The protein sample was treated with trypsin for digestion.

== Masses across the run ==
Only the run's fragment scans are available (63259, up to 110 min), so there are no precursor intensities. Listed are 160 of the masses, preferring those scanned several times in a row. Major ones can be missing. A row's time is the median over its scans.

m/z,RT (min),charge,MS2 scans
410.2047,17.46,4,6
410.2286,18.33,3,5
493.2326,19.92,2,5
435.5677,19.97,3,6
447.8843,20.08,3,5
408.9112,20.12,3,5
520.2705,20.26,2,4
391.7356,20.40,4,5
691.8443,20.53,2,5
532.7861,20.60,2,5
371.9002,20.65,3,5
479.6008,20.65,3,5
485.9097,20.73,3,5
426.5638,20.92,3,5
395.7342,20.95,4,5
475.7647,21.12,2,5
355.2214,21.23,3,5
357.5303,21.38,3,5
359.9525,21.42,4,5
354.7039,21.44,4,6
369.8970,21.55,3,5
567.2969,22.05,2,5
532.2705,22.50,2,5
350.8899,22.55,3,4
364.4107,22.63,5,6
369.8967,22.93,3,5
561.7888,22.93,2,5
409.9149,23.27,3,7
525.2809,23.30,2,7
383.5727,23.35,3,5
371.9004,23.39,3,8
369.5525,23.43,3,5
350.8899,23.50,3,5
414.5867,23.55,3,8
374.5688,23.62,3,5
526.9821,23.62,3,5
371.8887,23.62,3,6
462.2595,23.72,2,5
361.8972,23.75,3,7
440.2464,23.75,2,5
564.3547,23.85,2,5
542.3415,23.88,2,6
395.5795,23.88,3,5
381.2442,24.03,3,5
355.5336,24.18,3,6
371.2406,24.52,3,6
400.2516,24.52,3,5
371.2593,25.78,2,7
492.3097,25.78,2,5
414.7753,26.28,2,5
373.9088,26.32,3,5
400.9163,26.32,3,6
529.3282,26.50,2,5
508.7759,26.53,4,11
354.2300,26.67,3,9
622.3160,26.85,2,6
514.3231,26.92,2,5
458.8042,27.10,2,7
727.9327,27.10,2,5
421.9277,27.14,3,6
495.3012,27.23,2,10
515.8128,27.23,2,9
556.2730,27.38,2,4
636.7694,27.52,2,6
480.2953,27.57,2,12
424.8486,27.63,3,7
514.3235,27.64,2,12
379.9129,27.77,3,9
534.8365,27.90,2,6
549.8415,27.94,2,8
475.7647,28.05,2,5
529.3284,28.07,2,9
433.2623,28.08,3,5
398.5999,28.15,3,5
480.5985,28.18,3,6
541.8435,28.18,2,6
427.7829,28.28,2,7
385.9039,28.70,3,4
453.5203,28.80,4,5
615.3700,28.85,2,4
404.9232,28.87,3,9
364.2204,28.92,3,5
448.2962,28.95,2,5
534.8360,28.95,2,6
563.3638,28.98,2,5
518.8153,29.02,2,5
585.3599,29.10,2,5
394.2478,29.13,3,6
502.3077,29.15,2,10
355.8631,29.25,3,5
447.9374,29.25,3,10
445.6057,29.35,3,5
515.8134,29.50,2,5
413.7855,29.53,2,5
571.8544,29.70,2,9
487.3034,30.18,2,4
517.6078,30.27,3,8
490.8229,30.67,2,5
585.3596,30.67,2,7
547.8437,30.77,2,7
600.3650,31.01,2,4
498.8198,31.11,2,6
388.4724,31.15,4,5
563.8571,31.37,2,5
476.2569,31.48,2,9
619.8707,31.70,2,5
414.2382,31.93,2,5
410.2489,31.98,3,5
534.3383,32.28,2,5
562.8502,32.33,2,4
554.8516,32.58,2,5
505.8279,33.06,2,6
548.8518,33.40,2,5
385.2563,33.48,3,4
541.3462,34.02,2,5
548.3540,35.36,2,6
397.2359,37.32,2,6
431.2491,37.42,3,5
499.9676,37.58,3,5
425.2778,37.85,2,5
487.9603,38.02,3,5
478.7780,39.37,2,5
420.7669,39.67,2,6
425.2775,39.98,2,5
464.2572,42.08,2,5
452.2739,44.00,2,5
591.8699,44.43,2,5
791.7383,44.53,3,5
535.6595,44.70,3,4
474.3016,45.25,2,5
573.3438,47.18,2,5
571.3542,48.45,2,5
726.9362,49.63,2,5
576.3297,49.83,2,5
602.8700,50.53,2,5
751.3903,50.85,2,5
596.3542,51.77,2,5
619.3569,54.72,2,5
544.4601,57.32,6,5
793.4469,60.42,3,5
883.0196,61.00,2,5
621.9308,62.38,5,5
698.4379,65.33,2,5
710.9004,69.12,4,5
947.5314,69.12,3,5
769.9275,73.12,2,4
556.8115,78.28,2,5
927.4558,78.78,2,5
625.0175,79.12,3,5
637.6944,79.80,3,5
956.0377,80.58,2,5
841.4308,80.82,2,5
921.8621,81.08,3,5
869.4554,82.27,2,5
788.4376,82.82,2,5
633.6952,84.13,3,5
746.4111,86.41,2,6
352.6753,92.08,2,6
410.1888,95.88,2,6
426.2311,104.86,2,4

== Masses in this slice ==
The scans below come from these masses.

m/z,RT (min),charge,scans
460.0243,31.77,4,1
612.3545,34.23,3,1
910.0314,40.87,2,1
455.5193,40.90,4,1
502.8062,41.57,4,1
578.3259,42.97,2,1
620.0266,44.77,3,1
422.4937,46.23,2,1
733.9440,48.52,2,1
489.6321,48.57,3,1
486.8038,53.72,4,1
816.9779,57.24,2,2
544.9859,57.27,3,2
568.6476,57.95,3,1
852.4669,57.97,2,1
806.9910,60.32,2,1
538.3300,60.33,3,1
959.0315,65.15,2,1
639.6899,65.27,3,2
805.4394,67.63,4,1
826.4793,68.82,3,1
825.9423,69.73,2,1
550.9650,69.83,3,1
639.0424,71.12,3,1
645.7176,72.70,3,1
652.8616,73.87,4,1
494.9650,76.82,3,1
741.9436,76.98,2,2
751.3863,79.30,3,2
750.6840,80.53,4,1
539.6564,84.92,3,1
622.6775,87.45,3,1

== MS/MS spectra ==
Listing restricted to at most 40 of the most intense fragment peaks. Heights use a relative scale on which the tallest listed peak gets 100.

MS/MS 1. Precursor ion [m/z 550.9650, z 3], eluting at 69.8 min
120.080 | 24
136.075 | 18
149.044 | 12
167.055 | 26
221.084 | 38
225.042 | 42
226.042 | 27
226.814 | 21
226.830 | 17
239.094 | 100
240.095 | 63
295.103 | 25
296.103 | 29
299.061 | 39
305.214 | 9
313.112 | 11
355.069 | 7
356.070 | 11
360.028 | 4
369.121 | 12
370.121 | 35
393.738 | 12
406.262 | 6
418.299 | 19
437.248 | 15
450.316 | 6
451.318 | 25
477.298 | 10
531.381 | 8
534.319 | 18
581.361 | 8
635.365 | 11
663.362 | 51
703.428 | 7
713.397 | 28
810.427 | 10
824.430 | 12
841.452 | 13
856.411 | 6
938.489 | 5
Identified fragments: {"437.248": "y3+ +YVR", "713.397": "y5+ +YI", "841.452": "y6+ +Q", "406.262": "b1+ +(tmtpro)-T", "477.298": "b2+ +A", "534.319": "b3+ +G", "663.362": "b4+ +E", "810.427": "b5+ +F", "938.489": "b6+ +Q", "824.430": "y6-NH3+", "635.365": "a4+", "120.080": "F immonium", "136.075": "Y immonium", "305.214": "cleaved tag"}
Peptide call: (tmtpro)-TAGEFQYIYVR, probability 99%

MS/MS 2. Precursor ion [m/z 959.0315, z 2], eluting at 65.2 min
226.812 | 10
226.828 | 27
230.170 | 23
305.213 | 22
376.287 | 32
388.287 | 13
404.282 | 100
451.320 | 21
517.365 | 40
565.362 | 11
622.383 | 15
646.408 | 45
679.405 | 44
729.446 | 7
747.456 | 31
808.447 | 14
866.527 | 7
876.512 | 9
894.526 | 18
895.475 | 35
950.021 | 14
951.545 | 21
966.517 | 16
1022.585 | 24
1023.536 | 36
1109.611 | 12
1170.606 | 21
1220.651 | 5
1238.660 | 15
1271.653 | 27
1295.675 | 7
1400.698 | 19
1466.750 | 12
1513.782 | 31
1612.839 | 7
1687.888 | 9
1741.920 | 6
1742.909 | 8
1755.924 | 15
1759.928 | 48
Identified fragments: {"451.320": "y1+ +K(tmtpro)", "565.362": "y2+ +N", "622.383": "y3+ +G", "679.405": "y4+ +G", "808.447": "y5+ +E", "895.475": "y6+ +S", "966.517": "y7+ +A", "1023.536": "y8+ +G", "1170.606": "y9+ +F", "1271.653": "y10+ +T", "1400.698": "y11+ +E", "1513.782": "y12+ +I", "404.282": "b1+ +(tmtpro)-V", "517.365": "b2+ +I", "646.408": "b3+ +E", "747.456": "b4+ +T", "894.526": "b5+ +F", "951.545": "b6+ +G", "1022.585": "b7+ +A", "1109.611": "b8+ +S", "1238.660": "b9+ +E", "1295.675": "b10+ +G", "1466.750": "b12+ +GN", "729.446": "b4-H2O+", "876.512": "b5-H2O+", "1220.651": "b9-H2O+", "376.287": "a1+", "866.527": "a5+", "950.021": "p-H2O++", "305.213": "cleaved tag"}
Peptide call: (tmtpro)-VIETFGASEGGNK(tmtpro), probability 99%

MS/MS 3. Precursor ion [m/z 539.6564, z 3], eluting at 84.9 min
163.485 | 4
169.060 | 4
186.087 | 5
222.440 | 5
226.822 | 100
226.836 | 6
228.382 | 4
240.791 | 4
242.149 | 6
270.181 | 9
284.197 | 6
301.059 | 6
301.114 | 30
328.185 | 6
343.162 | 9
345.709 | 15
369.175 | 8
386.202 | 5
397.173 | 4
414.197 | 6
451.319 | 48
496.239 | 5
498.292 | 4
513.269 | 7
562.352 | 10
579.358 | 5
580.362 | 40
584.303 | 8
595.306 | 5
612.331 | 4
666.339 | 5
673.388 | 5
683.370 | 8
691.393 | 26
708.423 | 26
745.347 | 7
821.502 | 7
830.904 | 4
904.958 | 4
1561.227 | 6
Identified fragments: {"451.319": "y1+ +K(tmtpro)", "580.362": "y2+ +E", "708.423": "y3+ +Q", "821.502": "y4+ +L", "186.087": "b2+ +AN", "301.114": "b3+ +D", "414.197": "b4+ +I", "513.269": "b5+ +V", "612.331": "b6+ +V", "683.370": "b7+ +A", "562.352": "y2-H2O+", "691.393": "y3-NH3+", "345.709": "y3-H2O++", "169.060": "b2-NH3+", "397.173": "b4-NH3+", "496.239": "b5-NH3+", "595.306": "b6-NH3+", "666.339": "b7-NH3+", "386.202": "a4+", "242.149": "internal LQ", "270.181": "internal VVA", "284.197": "internal VAL", "328.185": "internal DIV", "343.162": "internal NDI"}
Peptide call: ANDIVVALLQEK(tmtpro), probability 99%

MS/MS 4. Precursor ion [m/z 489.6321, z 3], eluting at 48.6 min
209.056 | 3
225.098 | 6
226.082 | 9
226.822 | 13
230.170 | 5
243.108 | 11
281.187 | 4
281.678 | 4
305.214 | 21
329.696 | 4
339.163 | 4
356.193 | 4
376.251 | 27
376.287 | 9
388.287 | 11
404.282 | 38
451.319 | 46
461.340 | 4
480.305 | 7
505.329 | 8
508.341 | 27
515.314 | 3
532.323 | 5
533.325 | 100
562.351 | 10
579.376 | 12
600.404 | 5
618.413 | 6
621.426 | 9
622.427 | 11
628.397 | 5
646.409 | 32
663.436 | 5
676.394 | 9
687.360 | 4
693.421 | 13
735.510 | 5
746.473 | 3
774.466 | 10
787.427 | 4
Identified fragments: {"451.319": "y1+ +K(tmtpro)", "579.376": "y2+ +Q", "693.421": "y3+ +N", "404.282": "b1+ +(tmtpro)-V", "533.325": "b2+ +E", "646.409": "b3+ +L", "774.466": "b4+ +Q", "562.351": "y2-NH3+", "281.678": "y2-NH3++", "676.394": "y3-NH3+", "515.314": "b2-H2O+", "628.397": "b3-H2O+", "376.287": "a1+", "505.329": "a2+", "618.413": "a3+", "746.473": "a4+", "243.108": "internal QN", "356.193": "internal LQN", "305.214": "cleaved tag"}
Peptide call: (tmtpro)-VELQNQK(tmtpro), probability 99%

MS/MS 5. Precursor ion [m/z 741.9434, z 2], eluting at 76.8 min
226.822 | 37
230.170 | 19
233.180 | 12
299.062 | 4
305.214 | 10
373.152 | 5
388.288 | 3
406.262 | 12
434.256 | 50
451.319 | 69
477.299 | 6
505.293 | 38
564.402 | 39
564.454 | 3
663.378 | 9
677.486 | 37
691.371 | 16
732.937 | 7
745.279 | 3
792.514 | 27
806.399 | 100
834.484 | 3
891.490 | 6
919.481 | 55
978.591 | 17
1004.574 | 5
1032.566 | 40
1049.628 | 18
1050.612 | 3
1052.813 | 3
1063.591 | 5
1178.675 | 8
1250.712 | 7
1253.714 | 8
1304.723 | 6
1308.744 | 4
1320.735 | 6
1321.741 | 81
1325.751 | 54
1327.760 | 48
Identified fragments: {"451.319": "y1+ +K(tmtpro)", "564.402": "y2+ +I", "677.486": "y3+ +I", "792.514": "y4+ +D", "978.591": "y5+ +W", "1049.628": "y6+ +A", "434.256": "b1+ +(tmtpro)-E", "505.293": "b2+ +A", "691.371": "b3+ +W", "806.399": "b4+ +D", "919.481": "b5+ +I", "1032.566": "b6+ +I", "406.262": "a1+", "477.299": "a2+", "663.378": "a3+", "891.490": "a5+", "1004.574": "a6+", "732.937": "p-H2O++", "373.152": "internal AWD", "305.214": "cleaved tag"}
Peptide call: (tmtpro)-EAWDIIK(tmtpro), probability 99%

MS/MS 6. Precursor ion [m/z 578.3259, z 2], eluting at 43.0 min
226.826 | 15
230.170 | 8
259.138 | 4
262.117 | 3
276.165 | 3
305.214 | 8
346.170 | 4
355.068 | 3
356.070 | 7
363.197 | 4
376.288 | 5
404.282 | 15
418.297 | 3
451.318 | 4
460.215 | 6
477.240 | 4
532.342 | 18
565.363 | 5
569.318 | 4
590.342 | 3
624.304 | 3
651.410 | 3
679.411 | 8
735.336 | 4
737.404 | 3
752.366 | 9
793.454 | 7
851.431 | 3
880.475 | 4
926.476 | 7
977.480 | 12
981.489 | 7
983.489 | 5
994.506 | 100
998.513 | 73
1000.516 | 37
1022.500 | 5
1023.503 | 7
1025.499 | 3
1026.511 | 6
Identified fragments: {"276.165": "y2+ +TR", "363.197": "y3+ +S", "477.240": "y4+ +N", "624.304": "y5+ +F", "752.366": "y6+ +Q", "404.282": "b1+ +(tmtpro)-V", "532.342": "b2+ +Q", "679.411": "b3+ +F", "793.454": "b4+ +N", "880.475": "b5+ +S", "259.138": "y2-NH3+", "346.170": "y3-NH3+", "460.215": "y4-NH3+", "735.336": "y6-NH3+", "376.288": "a1+", "651.410": "a3+", "569.318": "p-H2O++", "305.214": "cleaved tag"}
Peptide call: (tmtpro)-VQFNSTR, probability 99%

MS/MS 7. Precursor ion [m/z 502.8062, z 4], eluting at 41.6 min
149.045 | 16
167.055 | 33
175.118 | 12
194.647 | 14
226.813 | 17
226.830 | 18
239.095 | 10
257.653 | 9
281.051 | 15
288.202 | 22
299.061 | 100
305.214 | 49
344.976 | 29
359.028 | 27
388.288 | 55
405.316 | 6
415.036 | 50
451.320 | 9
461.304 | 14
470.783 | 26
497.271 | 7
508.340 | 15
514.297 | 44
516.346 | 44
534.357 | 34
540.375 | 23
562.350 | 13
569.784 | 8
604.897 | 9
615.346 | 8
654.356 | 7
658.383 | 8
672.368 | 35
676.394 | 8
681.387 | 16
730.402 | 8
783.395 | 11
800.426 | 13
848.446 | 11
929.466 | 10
Identified fragments: {"175.118": "y1+ +R", "288.202": "y2+ +I", "514.297": "y4+ +PE", "257.653": "y4++", "615.346": "y5+ +T", "672.368": "y6+ +G", "800.426": "y7+ +Q", "929.466": "y8+ +E", "681.387": "y9++ +K(tmtpro)", "534.357": "b2+ +K(tmtpro)T", "540.375": "b4++ +LK(tmtpro)", "604.897": "b5++ +E", "497.271": "y4-NH3+", "654.356": "y6-H2O+", "783.395": "y7-NH3+", "516.346": "b2-H2O+", "405.316": "a1+", "305.214": "cleaved tag"}
Peptide call: K(tmtpro)TLK(tmtpro)EQGTPEIR, probability 95%; alternatively (tmtpro)-KTLK(tmtpro)EQGTPEIR, probability 5%
Same sequence; the site is what is uncertain.

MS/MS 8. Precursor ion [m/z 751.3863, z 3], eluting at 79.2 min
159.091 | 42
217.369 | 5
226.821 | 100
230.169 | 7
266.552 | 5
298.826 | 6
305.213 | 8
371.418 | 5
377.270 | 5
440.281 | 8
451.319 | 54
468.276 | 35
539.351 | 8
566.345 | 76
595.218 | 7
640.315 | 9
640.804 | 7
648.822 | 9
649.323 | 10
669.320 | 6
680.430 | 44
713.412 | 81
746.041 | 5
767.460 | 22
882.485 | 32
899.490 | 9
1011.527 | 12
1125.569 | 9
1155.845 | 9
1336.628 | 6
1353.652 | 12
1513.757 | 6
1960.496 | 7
Identified fragments: {"451.319": "y1+ +K(tmtpro)", "566.345": "y2+ +D", "713.412": "y3+ +F", "899.490": "y4+ +W", "468.276": "b1+ +(tmtpro)-Y", "680.430": "b3+ +VL", "767.460": "b4+ +S", "882.485": "b5+ +D", "1011.527": "b6+ +E", "1125.569": "b7+ +N", "1353.652": "b10+ +NGG", "1336.628": "b10-NH3+", "440.281": "a1+", "539.351": "a2+", "159.091": "W immonium", "305.213": "cleaved tag"}
Peptide call: (tmtpro)-YVLSDENNGGWFDK(tmtpro), probability 99%

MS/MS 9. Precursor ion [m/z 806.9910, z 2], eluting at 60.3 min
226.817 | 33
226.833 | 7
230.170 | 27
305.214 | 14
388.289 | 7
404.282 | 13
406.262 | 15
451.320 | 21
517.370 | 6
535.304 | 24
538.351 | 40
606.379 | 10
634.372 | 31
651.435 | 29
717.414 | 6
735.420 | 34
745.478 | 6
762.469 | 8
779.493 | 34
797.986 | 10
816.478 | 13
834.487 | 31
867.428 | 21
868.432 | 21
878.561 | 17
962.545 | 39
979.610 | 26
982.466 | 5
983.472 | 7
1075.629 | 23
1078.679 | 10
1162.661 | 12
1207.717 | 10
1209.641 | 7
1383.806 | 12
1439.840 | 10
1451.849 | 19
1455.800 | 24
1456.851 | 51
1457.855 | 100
Identified fragments: {"451.320": "y1+ +K(tmtpro)", "538.351": "y2+ +S", "651.435": "y3+ +L", "779.493": "y4+ +Q", "878.561": "y5+ +V", "979.610": "y6+ +T", "1078.679": "y7+ +V", "1207.717": "y8+ +E", "406.262": "b1+ +(tmtpro)-T", "535.304": "b2+ +E", "634.372": "b3+ +V", "735.420": "b4+ +T", "834.487": "b5+ +V", "962.545": "b6+ +Q", "1075.629": "b7+ +L", "1162.661": "b8+ +S", "762.469": "y4-NH3+", "717.414": "b4-H2O+", "816.478": "b5-H2O+", "606.379": "a3+", "797.986": "p-H2O++", "305.214": "cleaved tag"}
Peptide call: (tmtpro)-TEVTVQLSK(tmtpro), probability 99%

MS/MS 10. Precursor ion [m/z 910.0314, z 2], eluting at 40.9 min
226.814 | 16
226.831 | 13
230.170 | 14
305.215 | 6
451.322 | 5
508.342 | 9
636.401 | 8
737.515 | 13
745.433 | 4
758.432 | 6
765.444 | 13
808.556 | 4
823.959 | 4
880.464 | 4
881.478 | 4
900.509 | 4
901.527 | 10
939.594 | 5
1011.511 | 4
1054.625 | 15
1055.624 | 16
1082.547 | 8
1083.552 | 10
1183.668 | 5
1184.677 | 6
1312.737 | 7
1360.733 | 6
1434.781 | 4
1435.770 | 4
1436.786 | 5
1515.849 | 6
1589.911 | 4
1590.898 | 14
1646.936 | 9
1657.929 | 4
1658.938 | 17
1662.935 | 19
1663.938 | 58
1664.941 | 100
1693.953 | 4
Identified fragments: {"451.322": "y1+ +K(tmtpro)", "508.342": "y2+ +G", "636.401": "y3+ +Q", "765.444": "y4+ +E", "880.464": "y5+ +D", "1011.511": "y6+ +M", "1082.547": "y7+ +A", "737.515": "b1+ +(tmtpro)-K(tmtpro)", "808.556": "b2+ +A", "939.594": "b3+ +M", "1054.625": "b4+ +D", "1183.668": "b5+ +E", "901.527": "p-NH3++", "305.215": "cleaved tag", "1055.624": "b4+ M+1", "1083.552": "y7+ M+1", "1184.677": "b5+ M+1"}
Peptide call: (tmtpro)-K(tmtpro)AMDEQGK(tmtpro), probability 99%

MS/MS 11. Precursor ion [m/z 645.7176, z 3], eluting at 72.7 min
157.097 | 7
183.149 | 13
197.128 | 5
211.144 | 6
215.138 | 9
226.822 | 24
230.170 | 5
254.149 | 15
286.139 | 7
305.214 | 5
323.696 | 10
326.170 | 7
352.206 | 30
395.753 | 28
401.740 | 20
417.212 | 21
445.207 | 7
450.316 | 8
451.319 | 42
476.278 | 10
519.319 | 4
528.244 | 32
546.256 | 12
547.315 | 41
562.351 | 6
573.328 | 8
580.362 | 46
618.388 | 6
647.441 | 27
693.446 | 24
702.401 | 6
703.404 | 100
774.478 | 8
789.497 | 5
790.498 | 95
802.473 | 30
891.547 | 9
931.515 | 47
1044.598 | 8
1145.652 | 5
Identified fragments: {"451.319": "y1+ +K(tmtpro)", "580.362": "y2+ +E", "693.446": "y3+ +L", "790.498": "y4+ +P", "395.753": "y4++", "891.547": "y5+ +T", "476.278": "b2+ +(tmtpro)-GN", "547.315": "b3+ +A", "703.404": "b5+ +VG", "802.473": "b6+ +V", "931.515": "b7+ +E", "1044.598": "b8+ +L", "1145.652": "b9+ +T", "562.351": "y2-H2O+", "519.319": "a3+", "774.478": "a6+", "157.097": "internal VG", "183.149": "internal PL-CO", "197.128": "internal LT-H2O", "211.144": "internal PL", "215.138": "internal LT", "286.139": "internal GVE", "305.214": "cleaved tag"}
Peptide call: (tmtpro)-GNAVGVELTPLEK(tmtpro), probability 99%

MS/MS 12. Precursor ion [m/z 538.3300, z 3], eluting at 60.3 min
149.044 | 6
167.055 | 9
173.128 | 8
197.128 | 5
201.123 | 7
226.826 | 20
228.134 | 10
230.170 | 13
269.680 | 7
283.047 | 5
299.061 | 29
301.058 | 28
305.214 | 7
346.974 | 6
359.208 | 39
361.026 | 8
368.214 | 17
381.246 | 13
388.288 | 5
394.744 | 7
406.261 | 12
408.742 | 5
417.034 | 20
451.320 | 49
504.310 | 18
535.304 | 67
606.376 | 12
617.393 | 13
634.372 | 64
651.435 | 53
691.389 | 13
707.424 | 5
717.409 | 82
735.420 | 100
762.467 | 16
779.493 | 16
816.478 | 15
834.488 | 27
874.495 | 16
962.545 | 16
Same neutral mass as scan 9, at another charge and at about the same time. Recurring here: that scan's b2+, b3+, b4+, b5+, b6+, y1+, y3+ and y4+.
Identified fragments: {"451.320": "y1+ +K(tmtpro)", "269.680": "y2++ +S", "651.435": "y3+ +L", "779.493": "y4+ +Q", "406.261": "b1+ +(tmtpro)-T", "535.304": "b2+ +E", "634.372": "b3+ +V", "735.420": "b4+ +T", "834.488": "b5+ +V", "962.545": "b6+ +Q", "762.467": "y4-NH3+", "381.246": "y4-H2O++", "717.409": "b4-H2O+", "816.478": "b5-H2O+", "606.376": "a3+", "707.424": "a4+", "173.128": "internal VT-CO", "201.123": "internal VT", "228.134": "internal VQ", "305.214": "cleaved tag"}
Peptide call: (tmtpro)-TEVTVQLSK(tmtpro), probability 99%

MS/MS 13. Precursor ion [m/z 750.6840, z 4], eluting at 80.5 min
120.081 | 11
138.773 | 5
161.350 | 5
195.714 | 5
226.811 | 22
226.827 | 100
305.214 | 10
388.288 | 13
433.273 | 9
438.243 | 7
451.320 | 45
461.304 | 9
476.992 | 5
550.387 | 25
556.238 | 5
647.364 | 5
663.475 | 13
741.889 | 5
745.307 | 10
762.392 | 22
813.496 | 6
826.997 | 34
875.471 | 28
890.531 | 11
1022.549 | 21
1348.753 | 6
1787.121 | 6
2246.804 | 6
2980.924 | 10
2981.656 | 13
Identified fragments: {"451.320": "y1+ +K(tmtpro)", "550.387": "y2+ +V", "663.475": "y3+ +L", "890.531": "y11++", "433.273": "b1+ +(tmtpro)-Q", "647.364": "b3+ +VD", "762.392": "b4+ +D", "875.471": "b5+ +I", "1022.549": "b6+ +F", "826.997": "b9++ +VVK(tmtpro)", "556.238": "internal PSGDAQ", "120.081": "F immonium", "305.214": "cleaved tag"}
Peptide call: (tmtpro)-QVDDIFVVK(tmtpro)PSGDAQELVK(tmtpro), probability 99%

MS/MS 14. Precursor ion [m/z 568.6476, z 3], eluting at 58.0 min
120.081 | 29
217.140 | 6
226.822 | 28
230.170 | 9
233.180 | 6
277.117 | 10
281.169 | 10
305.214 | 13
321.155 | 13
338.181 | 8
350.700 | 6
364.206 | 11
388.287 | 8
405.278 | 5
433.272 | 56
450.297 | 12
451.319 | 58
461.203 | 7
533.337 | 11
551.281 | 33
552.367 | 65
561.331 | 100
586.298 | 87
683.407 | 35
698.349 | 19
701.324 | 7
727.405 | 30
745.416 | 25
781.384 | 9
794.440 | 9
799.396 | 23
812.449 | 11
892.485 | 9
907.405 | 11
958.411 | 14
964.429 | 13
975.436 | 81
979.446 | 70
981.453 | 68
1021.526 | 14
Identified fragments: {"451.319": "y1+ +K(tmtpro)", "552.367": "y2+ +T", "683.407": "y3+ +M", "812.449": "y4+ +E", "433.272": "b1+ +(tmtpro)-Q", "561.331": "b2+ +Q", "745.416": "b4+ +PS", "892.485": "b5+ +F", "1021.526": "b6+ +E", "794.440": "y4-H2O+", "727.405": "b4-H2O+", "405.278": "a1+", "533.337": "a2+", "277.117": "internal FE", "461.203": "internal PSFE", "120.081": "F immonium", "305.214": "cleaved tag"}
Peptide call: (tmtpro)-QQPSFEMTK(tmtpro), probability 99%

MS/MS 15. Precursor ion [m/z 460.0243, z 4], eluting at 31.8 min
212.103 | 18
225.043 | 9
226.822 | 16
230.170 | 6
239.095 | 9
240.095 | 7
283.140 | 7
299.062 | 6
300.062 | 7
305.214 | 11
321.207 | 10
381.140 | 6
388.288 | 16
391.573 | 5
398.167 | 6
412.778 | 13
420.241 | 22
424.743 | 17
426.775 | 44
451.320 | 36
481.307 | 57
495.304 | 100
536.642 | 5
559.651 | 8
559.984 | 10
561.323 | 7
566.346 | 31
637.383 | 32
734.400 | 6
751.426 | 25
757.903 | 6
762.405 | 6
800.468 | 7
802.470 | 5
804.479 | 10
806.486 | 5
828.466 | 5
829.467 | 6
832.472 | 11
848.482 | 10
Identified fragments: {"451.320": "y1+ +K(tmtpro)", "566.346": "y2+ +D", "637.383": "y3+ +A", "751.426": "y4+ +N", "848.482": "y5+ +P", "424.743": "y5++", "420.241": "b1+ +(tmtpro)-D", "426.775": "b2++ +K(tmtpro)", "495.304": "b3++ +H", "734.400": "y4-NH3+", "212.103": "internal PN", "283.140": "internal PNA", "398.167": "internal PNAD", "305.214": "cleaved tag"}
Peptide call: (tmtpro)-DK(tmtpro)HPNADK(tmtpro), probability 99%

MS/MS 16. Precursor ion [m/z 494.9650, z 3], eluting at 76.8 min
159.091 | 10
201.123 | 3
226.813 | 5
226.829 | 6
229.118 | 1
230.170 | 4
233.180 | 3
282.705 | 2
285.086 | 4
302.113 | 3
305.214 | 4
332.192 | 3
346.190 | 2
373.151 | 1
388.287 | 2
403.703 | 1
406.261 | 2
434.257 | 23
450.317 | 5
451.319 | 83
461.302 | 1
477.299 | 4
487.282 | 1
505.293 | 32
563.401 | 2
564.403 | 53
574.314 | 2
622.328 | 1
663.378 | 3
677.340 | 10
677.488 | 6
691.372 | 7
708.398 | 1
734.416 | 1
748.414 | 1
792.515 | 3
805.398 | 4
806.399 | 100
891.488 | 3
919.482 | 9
The same neutral mass as scan 5, in a different charge state and at about the same time. Shared peaks include scan 5's b2+, b3+, b4+, b5+, y1+, y2+, y3+ and y4+.
Identified fragments: {"451.319": "y1+ +K(tmtpro)", "564.403": "y2+ +I", "282.705": "y2++", "677.488": "y3+ +I", "792.515": "y4+ +D", "434.257": "b1+ +(tmtpro)-E", "505.293": "b2+ +A", "691.372": "b3+ +W", "806.399": "b4+ +D", "919.482": "b5+ +I", "487.282": "b2-H2O+", "406.261": "a1+", "477.299": "a2+", "663.378": "a3+", "891.488": "a5+", "201.123": "internal DI-CO", "229.118": "internal DI", "302.113": "internal WD", "373.151": "internal AWD", "159.091": "W immonium", "305.214": "cleaved tag"}
Peptide call: (tmtpro)-EAWDIIK(tmtpro), probability 99%

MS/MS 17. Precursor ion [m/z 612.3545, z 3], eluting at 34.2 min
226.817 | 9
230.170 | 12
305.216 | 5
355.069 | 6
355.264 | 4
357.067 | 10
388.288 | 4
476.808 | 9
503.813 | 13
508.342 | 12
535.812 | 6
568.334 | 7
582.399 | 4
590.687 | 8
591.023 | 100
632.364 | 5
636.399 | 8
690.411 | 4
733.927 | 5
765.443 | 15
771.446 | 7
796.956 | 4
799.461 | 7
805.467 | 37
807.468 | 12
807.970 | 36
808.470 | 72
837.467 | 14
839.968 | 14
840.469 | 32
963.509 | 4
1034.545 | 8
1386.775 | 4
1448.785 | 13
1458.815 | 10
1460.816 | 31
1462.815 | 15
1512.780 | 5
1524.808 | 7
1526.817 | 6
Against scan 10, this peptide measures about 15.99 Da heavier. The peaks in common include that scan's y2+, y3+ and y4+.
Identified fragments: {"508.342": "y2+ +GK(tmtpro)", "636.399": "y3+ +Q", "765.443": "y4+ +E", "535.812": "b4++", "963.509": "y6-CH4SO+", "1034.545": "y7-CH4SO+", "591.023": "p-CH4SO+++", "305.216": "cleaved tag"}
Peptide call: (tmtpro)-K(tmtpro)AM(ox)DEQGK(tmtpro), probability 90%

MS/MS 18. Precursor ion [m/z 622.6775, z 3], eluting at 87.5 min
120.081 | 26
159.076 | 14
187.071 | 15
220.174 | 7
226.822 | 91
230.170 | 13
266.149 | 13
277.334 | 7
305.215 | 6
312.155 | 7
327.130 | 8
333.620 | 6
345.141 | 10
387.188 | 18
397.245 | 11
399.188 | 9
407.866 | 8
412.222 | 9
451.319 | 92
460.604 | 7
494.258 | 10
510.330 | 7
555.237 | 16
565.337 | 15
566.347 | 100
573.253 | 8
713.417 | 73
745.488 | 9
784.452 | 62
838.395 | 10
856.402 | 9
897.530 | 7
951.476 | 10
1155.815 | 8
Identified fragments: {"451.319": "y1+ +K(tmtpro)", "566.347": "y2+ +D", "713.417": "y3+ +F", "784.452": "y4+ +A", "897.530": "y5+ +I", "187.071": "b2+ +DA", "345.141": "b4+ +TG", "573.253": "b6+ +ID", "856.402": "b9+ +PVS", "327.130": "b4-H2O+", "555.237": "b6-H2O+", "838.395": "b9-H2O+", "951.476": "b10-H2O+", "159.076": "a2+", "312.155": "internal DPV", "387.188": "internal TGID", "397.245": "internal PVSL", "399.188": "internal DPVS", "510.330": "internal PVSLI", "120.081": "F immonium", "305.215": "cleaved tag"}
Peptide call: DATGIDPVSLIAFDK(tmtpro), probability 99%

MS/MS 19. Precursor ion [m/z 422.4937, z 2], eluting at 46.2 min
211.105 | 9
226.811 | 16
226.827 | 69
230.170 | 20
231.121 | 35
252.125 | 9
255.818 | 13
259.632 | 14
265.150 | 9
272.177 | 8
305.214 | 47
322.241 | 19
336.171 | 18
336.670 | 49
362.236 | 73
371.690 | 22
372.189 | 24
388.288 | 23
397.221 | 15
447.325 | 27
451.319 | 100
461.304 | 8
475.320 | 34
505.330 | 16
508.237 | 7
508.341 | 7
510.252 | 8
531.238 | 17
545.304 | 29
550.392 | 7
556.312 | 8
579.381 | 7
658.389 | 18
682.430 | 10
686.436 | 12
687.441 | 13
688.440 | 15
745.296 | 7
Identified fragments: -
Peptide call: not identified

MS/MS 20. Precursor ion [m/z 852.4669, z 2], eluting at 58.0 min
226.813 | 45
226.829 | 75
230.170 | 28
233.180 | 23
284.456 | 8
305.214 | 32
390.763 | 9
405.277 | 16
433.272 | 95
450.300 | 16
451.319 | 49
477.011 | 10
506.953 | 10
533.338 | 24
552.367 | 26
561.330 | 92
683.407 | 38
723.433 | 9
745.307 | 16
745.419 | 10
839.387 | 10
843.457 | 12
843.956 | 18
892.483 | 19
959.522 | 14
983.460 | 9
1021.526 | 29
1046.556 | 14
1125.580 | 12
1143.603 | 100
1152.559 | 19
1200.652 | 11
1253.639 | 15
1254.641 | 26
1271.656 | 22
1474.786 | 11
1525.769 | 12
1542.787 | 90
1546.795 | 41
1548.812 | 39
Same neutral mass as scan 14, in a different charge state and at about the same time. Shared peaks include that scan's b1+, b2+, b4+, b5+, b6+, y1+, y2+ and y3+.
Identified fragments: {"451.319": "y1+ +K(tmtpro)", "552.367": "y2+ +T", "683.407": "y3+ +M", "959.522": "y5+ +FE", "1046.556": "y6+ +S", "1143.603": "y7+ +P", "1271.656": "y8+ +Q", "433.272": "b1+ +(tmtpro)-Q", "561.330": "b2+ +Q", "745.419": "b4+ +PS", "892.483": "b5+ +F", "1021.526": "b6+ +E", "1152.559": "b7+ +M", "1254.641": "y8-NH3+", "405.277": "a1+", "533.338": "a2+", "843.457": "p-H2O++", "843.956": "p-NH3++", "305.214": "cleaved tag"}
Peptide call: (tmtpro)-QQPSFEMTK(tmtpro), probability 99%

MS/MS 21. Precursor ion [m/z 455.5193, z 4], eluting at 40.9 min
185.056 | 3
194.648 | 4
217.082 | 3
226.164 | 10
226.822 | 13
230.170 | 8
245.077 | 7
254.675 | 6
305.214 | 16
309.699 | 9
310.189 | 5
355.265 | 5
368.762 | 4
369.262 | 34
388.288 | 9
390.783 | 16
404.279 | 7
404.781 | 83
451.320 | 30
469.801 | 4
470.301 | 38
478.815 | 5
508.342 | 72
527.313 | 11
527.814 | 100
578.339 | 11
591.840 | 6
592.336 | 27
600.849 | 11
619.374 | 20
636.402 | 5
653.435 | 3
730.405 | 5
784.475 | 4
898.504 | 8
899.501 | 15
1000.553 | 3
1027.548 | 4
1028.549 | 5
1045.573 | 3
Same neutral mass as scan 10, in a different charge state and at about the same time. Shared peaks include scan 10's y1+, y2+ and y3+.
Identified fragments: {"451.320": "y1+ +K(tmtpro)", "226.164": "y1++", "508.342": "y2+ +G", "254.675": "y2++", "636.402": "y3+ +Q", "369.262": "b1++ +(tmtpro)-K(tmtpro)", "404.781": "b2++ +A", "470.301": "b3++ +M", "527.814": "b4++ +D", "592.336": "b5++ +E", "619.374": "y3-NH3+", "310.189": "y3-NH3++", "217.082": "internal DE-CO", "245.077": "internal DE", "305.214": "cleaved tag"}
Peptide call: (tmtpro)-K(tmtpro)AMDEQGK(tmtpro), probability 99%

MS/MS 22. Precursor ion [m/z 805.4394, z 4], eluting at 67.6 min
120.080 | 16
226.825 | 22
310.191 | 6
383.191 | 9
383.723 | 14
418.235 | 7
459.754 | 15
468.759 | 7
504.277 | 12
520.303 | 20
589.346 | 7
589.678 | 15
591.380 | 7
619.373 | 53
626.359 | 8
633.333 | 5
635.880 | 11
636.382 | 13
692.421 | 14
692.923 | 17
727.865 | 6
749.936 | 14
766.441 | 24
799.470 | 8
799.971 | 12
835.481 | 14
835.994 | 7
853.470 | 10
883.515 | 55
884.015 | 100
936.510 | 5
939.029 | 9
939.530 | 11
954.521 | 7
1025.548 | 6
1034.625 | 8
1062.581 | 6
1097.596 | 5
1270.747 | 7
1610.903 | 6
Identified fragments: {"1034.625": "y6+", "1270.747": "y8+ +HV", "635.880": "y8++", "692.421": "y9++ +I", "749.936": "y10++ +D", "799.470": "y11++ +V", "883.515": "y13++ +PA", "589.346": "y13+++", "1097.596": "y17++", "520.303": "b2+ +(tmtpro)-SQ", "619.373": "b3+ +V", "766.441": "b4+ +F", "853.470": "b5+ +S", "954.521": "b6+ +T", "1025.548": "b7+ +A", "939.029": "y14-NH3++", "936.510": "b6-H2O+", "591.380": "a3+", "383.191": "internal PAVD", "633.333": "internal PAVDIH", "120.080": "F immonium", "636.382": "y8++ M+1", "692.923": "y9++ M+1", "799.971": "y11++ M+1", "884.015": "y13++ M+1", "939.530": "y14-NH3++ M+1"}
Peptide call: (tmtpro)-SQVFSTAADNQPAVDIHVLQGERK(tmtpro), probability 99%

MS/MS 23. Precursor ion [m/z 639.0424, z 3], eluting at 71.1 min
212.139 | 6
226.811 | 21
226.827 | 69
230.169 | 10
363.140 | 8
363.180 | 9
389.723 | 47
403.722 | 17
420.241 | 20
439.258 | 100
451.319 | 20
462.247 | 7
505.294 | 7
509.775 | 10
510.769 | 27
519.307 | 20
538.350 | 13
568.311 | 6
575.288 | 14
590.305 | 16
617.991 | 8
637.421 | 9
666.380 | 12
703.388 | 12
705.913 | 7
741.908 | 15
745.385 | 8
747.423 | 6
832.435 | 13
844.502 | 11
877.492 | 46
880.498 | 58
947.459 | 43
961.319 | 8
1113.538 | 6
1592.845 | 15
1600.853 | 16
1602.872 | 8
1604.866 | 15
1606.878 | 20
Identified fragments: {"451.319": "y1+ +K(tmtpro)", "538.350": "y2+ +S", "637.421": "y3+ +V", "705.913": "y9++", "505.294": "b2+ +(tmtpro)-AE", "747.423": "b4+ +LE", "509.775": "b6++ +RD"}
Peptide call: (tmtpro)-AELERDLFVSK(tmtpro), probability 90%

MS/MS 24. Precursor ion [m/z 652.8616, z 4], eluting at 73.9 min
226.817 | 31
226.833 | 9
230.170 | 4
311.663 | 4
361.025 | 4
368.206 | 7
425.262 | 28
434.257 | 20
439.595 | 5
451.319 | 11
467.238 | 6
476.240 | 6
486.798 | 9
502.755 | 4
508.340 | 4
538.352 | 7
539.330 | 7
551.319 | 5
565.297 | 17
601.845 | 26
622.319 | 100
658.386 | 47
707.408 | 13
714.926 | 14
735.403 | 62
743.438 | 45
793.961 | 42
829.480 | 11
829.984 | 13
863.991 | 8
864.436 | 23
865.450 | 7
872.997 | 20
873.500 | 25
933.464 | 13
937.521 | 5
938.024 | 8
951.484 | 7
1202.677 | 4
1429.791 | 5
Identified fragments: {"425.262": "y3+ +HLR", "486.798": "y5++ +K(tmtpro)D", "551.319": "y6++ +E", "1202.677": "y7+ +T", "601.845": "y7++", "658.386": "y8++ +L", "714.926": "y9++ +I", "743.438": "y10++ +G", "793.961": "y11++ +T", "829.480": "y12++ +A", "872.997": "y13++ +S", "937.521": "y14++ +E", "434.257": "b1+ +(tmtpro)-E", "565.297": "b2+ +M", "622.319": "b3+ +G", "735.403": "b4+ +L", "951.484": "b6+ +ES", "863.991": "y13-H2O++", "933.464": "b6-H2O+", "707.408": "a4+", "829.984": "y12++ M+1", "873.500": "y13++ M+1", "938.024": "y14++ M+1"}
Peptide call: (tmtpro)-EMGLESATGILTEK(tmtpro)DHLR, probability 99%

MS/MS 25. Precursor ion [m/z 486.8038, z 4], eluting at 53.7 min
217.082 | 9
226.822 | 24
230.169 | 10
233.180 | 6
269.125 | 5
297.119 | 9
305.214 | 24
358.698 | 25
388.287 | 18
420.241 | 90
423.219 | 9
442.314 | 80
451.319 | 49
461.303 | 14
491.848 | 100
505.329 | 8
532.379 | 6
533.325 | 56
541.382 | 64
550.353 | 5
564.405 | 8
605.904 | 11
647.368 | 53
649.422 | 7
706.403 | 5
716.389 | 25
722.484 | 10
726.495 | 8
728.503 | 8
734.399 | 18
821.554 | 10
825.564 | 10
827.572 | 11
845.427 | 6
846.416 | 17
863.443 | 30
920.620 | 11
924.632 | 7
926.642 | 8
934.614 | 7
Identified fragments: {"451.319": "y1+ +K(tmtpro)", "442.314": "y2++ +K(tmtpro)", "491.848": "y3++ +V", "541.382": "y4++ +V", "605.904": "y5++ +E", "649.422": "y6++ +S", "420.241": "b1+ +(tmtpro)-D", "533.325": "b2+ +L", "647.368": "b3+ +N", "734.399": "b4+ +S", "863.443": "b5+ +E", "716.389": "b4-H2O+", "845.427": "b5-H2O+", "846.416": "b5-NH3+", "505.329": "a2+", "706.403": "a4+", "217.082": "internal SE", "532.379": "internal VK(tmtpro)", "305.214": "cleaved tag"}
Peptide call: (tmtpro)-DLNSEVVK(tmtpro)K(tmtpro), probability 99%

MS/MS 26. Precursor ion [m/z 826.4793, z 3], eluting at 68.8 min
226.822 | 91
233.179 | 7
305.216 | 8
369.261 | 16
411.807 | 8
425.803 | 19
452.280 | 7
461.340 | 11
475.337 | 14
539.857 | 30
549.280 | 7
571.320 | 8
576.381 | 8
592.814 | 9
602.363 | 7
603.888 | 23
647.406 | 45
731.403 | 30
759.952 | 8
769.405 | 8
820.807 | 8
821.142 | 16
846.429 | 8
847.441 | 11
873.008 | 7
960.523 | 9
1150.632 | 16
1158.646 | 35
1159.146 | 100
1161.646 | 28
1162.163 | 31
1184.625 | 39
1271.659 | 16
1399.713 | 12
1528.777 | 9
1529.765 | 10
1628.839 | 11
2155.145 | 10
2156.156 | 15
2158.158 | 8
Identified fragments: {"602.363": "y5+", "731.403": "y6+ +E", "846.429": "y7+ +D", "1184.625": "y10+ +PQL", "592.814": "y10++", "1271.659": "y11+ +S", "1399.713": "y12+ +Q", "369.261": "b1++ +(tmtpro)-K(tmtpro)", "425.803": "b2++ +I", "475.337": "b3++ +V", "539.857": "b4++ +E", "603.888": "b5++ +Q", "647.406": "b6++ +S", "759.952": "b8++ +PQ", "820.807": "p-NH3+++", "305.216": "cleaved tag", "821.142": "p-NH3+++ M+1"}
Peptide call: (tmtpro)-K(tmtpro)IVEQSPQLDELNSLR, probability 99%

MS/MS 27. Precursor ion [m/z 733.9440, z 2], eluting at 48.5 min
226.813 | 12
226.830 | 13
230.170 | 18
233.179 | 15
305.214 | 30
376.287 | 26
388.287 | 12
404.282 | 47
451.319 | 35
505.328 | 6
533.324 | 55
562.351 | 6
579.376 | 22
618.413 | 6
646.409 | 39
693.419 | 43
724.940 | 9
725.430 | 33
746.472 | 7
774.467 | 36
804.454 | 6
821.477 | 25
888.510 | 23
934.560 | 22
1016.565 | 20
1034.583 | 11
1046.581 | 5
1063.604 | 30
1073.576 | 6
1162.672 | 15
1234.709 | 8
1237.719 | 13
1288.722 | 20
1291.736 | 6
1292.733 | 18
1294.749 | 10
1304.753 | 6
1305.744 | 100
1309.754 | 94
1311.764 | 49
The same neutral mass as scan 4, in a different charge state and at about the same time. The peaks in common include scan 4's b1+, b2+, b3+, b4+, y1+, y2+ and y3+.
Identified fragments: {"451.319": "y1+ +K(tmtpro)", "579.376": "y2+ +Q", "693.419": "y3+ +N", "821.477": "y4+ +Q", "934.560": "y5+ +L", "1063.604": "y6+ +E", "404.282": "b1+ +(tmtpro)-V", "533.324": "b2+ +E", "646.409": "b3+ +L", "774.467": "b4+ +Q", "888.510": "b5+ +N", "1016.565": "b6+ +Q", "562.351": "y2-NH3+", "804.454": "y4-NH3+", "1046.581": "y6-NH3+", "376.287": "a1+", "505.328": "a2+", "618.413": "a3+", "746.472": "a4+", "724.940": "p-H2O++", "725.430": "p-NH3++", "305.214": "cleaved tag"}
Peptide call: (tmtpro)-VELQNQK(tmtpro), probability 99%

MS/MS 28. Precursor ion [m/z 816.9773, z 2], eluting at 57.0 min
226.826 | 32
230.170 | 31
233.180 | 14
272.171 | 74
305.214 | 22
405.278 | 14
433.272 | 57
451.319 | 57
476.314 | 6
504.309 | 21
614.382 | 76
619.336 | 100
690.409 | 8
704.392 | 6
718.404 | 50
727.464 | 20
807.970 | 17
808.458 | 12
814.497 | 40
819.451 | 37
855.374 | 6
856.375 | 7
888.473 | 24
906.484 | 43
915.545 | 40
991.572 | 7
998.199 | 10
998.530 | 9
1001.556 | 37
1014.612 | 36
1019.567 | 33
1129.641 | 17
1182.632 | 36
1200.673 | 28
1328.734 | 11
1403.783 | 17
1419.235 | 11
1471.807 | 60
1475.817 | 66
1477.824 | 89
Identified fragments: {"451.319": "y1+ +K(tmtpro)", "614.382": "y2+ +Y", "727.464": "y3+ +I", "814.497": "y4+ +S", "915.545": "y5+ +T", "1014.612": "y6+ +V", "1129.641": "y7+ +D", "1200.673": "y8+ +A", "433.272": "b1+ +(tmtpro)-Q", "504.309": "b2+ +A", "619.336": "b3+ +D", "718.404": "b4+ +V", "819.451": "b5+ +T", "906.484": "b6+ +S", "1019.567": "b7+ +I", "1182.632": "b8+ +Y", "888.473": "b6-H2O+", "1001.556": "b7-H2O+", "405.278": "a1+", "476.314": "a2+", "690.409": "a4+", "991.572": "a7+", "807.970": "p-H2O++", "808.458": "p-NH3++", "305.214": "cleaved tag"}
Peptide call: (tmtpro)-QADVTSIYK(tmtpro), probability 99%

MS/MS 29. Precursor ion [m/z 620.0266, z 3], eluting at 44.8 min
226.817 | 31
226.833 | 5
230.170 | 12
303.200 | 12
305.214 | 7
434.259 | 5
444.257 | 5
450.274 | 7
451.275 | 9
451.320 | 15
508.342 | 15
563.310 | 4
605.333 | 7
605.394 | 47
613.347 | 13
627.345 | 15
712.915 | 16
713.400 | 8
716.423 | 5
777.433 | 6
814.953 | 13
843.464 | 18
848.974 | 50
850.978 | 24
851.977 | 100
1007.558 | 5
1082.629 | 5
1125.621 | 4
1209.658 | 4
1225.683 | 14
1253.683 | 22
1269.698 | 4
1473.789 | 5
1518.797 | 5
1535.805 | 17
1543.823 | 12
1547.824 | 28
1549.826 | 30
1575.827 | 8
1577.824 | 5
Identified fragments: {"451.320": "y1+ +K(tmtpro)", "508.342": "y2+ +G", "605.394": "y3+ +P", "303.200": "y3++", "712.915": "y10++", "434.259": "b1+ +(tmtpro)-E", "1125.621": "b7+", "563.310": "b7++", "1253.683": "b8+ +Q", "627.345": "b8++", "716.423": "y4-NH3+", "1007.558": "b6-NH3+", "1225.683": "a8+", "305.214": "cleaved tag"}
Peptide call: (tmtpro)-EYRGTLTQPGK(tmtpro), probability 99%

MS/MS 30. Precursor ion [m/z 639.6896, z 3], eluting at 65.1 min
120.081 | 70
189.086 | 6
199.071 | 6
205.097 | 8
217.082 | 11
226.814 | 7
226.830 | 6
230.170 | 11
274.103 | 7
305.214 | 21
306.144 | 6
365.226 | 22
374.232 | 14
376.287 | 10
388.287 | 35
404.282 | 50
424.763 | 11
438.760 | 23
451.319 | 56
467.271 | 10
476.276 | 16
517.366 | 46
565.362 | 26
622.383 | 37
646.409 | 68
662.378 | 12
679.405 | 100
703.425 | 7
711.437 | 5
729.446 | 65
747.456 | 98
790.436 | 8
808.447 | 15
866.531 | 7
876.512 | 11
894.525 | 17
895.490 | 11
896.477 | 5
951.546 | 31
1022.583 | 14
Same neutral mass as scan 2, at another charge and at about the same time. Shared peaks include scan 2's b5+, b6+, b7+, y1+, y2+, y3+, y4+ and y5+.
Identified fragments: {"451.319": "y1+ +K(tmtpro)", "565.362": "y2+ +N", "622.383": "y3+ +G", "679.405": "y4+ +G", "808.447": "y5+ +E", "404.282": "b1+ +(tmtpro)-V", "517.366": "b2+ +I", "646.409": "b3+ +E", "747.456": "b4+ +T", "894.525": "b5+ +F", "951.546": "b6+ +G", "1022.583": "b7+ +A", "662.378": "y4-NH3+", "790.436": "y5-H2O+", "729.446": "b4-H2O+", "876.512": "b5-H2O+", "376.287": "a1+", "866.531": "a5+", "189.086": "internal SE-CO", "199.071": "internal SE-H2O", "205.097": "internal FG", "217.082": "internal SE", "274.103": "internal SEG", "306.144": "internal TFG", "120.081": "F immonium", "305.214": "cleaved tag"}
Peptide call: (tmtpro)-VIETFGASEGGNK(tmtpro), probability 99%

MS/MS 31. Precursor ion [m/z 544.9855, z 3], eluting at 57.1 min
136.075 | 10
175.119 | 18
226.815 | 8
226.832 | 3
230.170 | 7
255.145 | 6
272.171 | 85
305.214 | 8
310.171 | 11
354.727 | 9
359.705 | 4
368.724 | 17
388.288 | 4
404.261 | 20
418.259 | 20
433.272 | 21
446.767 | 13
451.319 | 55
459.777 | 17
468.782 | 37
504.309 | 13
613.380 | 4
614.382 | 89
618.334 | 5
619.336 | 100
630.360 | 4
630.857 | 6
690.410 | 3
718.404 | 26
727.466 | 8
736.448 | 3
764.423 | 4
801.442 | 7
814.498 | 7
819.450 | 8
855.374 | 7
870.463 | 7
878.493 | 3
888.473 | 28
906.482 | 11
Same neutral mass as scan 28, in a different charge state and at about the same time. The peaks in common include scan 28's b3+, b4+, b5+, b6+, y1+, y2+, y3+ and y4+.
Identified fragments: {"451.319": "y1+ +K(tmtpro)", "614.382": "y2+ +Y", "727.466": "y3+ +I", "814.498": "y4+ +S", "433.272": "b1+ +(tmtpro)-Q", "504.309": "b2+ +A", "619.336": "b3+ +D", "718.404": "b4+ +V", "819.450": "b5+ +T", "906.482": "b6+ +S", "801.442": "b5-H2O+", "888.473": "b6-H2O+", "690.410": "a4+", "878.493": "a6+", "136.075": "Y immonium", "305.214": "cleaved tag"}
Peptide call: (tmtpro)-QADVTSIYK(tmtpro), probability 99%

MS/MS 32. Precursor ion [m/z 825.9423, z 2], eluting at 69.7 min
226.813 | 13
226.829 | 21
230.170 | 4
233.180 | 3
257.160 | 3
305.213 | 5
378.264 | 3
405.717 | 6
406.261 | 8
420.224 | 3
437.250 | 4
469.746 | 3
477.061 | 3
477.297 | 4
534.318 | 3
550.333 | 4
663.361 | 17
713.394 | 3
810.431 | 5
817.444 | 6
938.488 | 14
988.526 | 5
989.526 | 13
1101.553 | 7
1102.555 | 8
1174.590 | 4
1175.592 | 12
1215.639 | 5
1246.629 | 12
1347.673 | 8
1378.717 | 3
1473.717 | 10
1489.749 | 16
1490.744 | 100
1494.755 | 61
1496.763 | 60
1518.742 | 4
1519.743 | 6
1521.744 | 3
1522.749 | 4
Same neutral mass as scan 1, at another charge and at about the same time. The peaks in common include that scan's b1+, b2+, b3+, b4+, b5+, b6+, y3+ and y5+.
Identified fragments: {"437.250": "y3+ +YVR", "550.333": "y4+ +I", "713.394": "y5+ +Y", "988.526": "y7+ +FQ", "1174.590": "y9+ +GE", "406.261": "b1+ +(tmtpro)-T", "477.297": "b2+ +A", "534.318": "b3+ +G", "663.361": "b4+ +E", "810.431": "b5+ +F", "938.488": "b6+ +Q", "1101.553": "b7+ +Y", "257.160": "y2-NH3+", "420.224": "y3-NH3+", "378.264": "a1+", "305.213": "cleaved tag", "1102.555": "b7+ M+1"}
Peptide call: (tmtpro)-TAGEFQYIYVR, probability 99%

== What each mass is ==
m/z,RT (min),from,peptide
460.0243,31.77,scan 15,(tmtpro)-DK(tmtpro)HPNADK(tmtpro)
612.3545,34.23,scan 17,(tmtpro)-K(tmtpro)AM(ox)DEQGK(tmtpro)
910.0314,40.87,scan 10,(tmtpro)-K(tmtpro)AMDEQGK(tmtpro)
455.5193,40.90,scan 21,(tmtpro)-K(tmtpro)AMDEQGK(tmtpro)
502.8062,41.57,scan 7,K(tmtpro)TLK(tmtpro)EQGTPEIR (site uncertain)
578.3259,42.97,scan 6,(tmtpro)-VQFNSTR
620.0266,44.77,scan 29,(tmtpro)-EYRGTLTQPGK(tmtpro)
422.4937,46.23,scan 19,unknown
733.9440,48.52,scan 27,(tmtpro)-VELQNQK(tmtpro)
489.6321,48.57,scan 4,(tmtpro)-VELQNQK(tmtpro)
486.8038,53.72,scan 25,(tmtpro)-DLNSEVVK(tmtpro)K(tmtpro)
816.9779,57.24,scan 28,(tmtpro)-QADVTSIYK(tmtpro)
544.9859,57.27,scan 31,(tmtpro)-QADVTSIYK(tmtpro)
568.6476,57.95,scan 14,(tmtpro)-QQPSFEMTK(tmtpro)
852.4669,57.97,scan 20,(tmtpro)-QQPSFEMTK(tmtpro)
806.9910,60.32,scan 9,(tmtpro)-TEVTVQLSK(tmtpro)
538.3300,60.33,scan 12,(tmtpro)-TEVTVQLSK(tmtpro)
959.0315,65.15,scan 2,(tmtpro)-VIETFGASEGGNK(tmtpro)
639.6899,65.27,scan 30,(tmtpro)-VIETFGASEGGNK(tmtpro)
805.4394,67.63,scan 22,(tmtpro)-SQVFSTAADNQPAVDIHVLQGERK(tmtpro)
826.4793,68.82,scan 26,(tmtpro)-K(tmtpro)IVEQSPQLDELNSLR
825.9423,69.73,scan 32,(tmtpro)-TAGEFQYIYVR
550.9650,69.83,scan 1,(tmtpro)-TAGEFQYIYVR
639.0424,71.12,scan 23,(tmtpro)-AELERDLFVSK(tmtpro)
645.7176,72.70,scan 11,(tmtpro)-GNAVGVELTPLEK(tmtpro)
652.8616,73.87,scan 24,(tmtpro)-EMGLESATGILTEK(tmtpro)DHLR
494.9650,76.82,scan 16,(tmtpro)-EAWDIIK(tmtpro)
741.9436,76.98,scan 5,(tmtpro)-EAWDIIK(tmtpro)
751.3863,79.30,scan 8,(tmtpro)-YVLSDENNGGWFDK(tmtpro)
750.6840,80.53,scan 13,(tmtpro)-QVDDIFVVK(tmtpro)PSGDAQELVK(tmtpro)
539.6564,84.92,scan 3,ANDIVVALLQEK(tmtpro)
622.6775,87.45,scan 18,DATGIDPVSLIAFDK(tmtpro)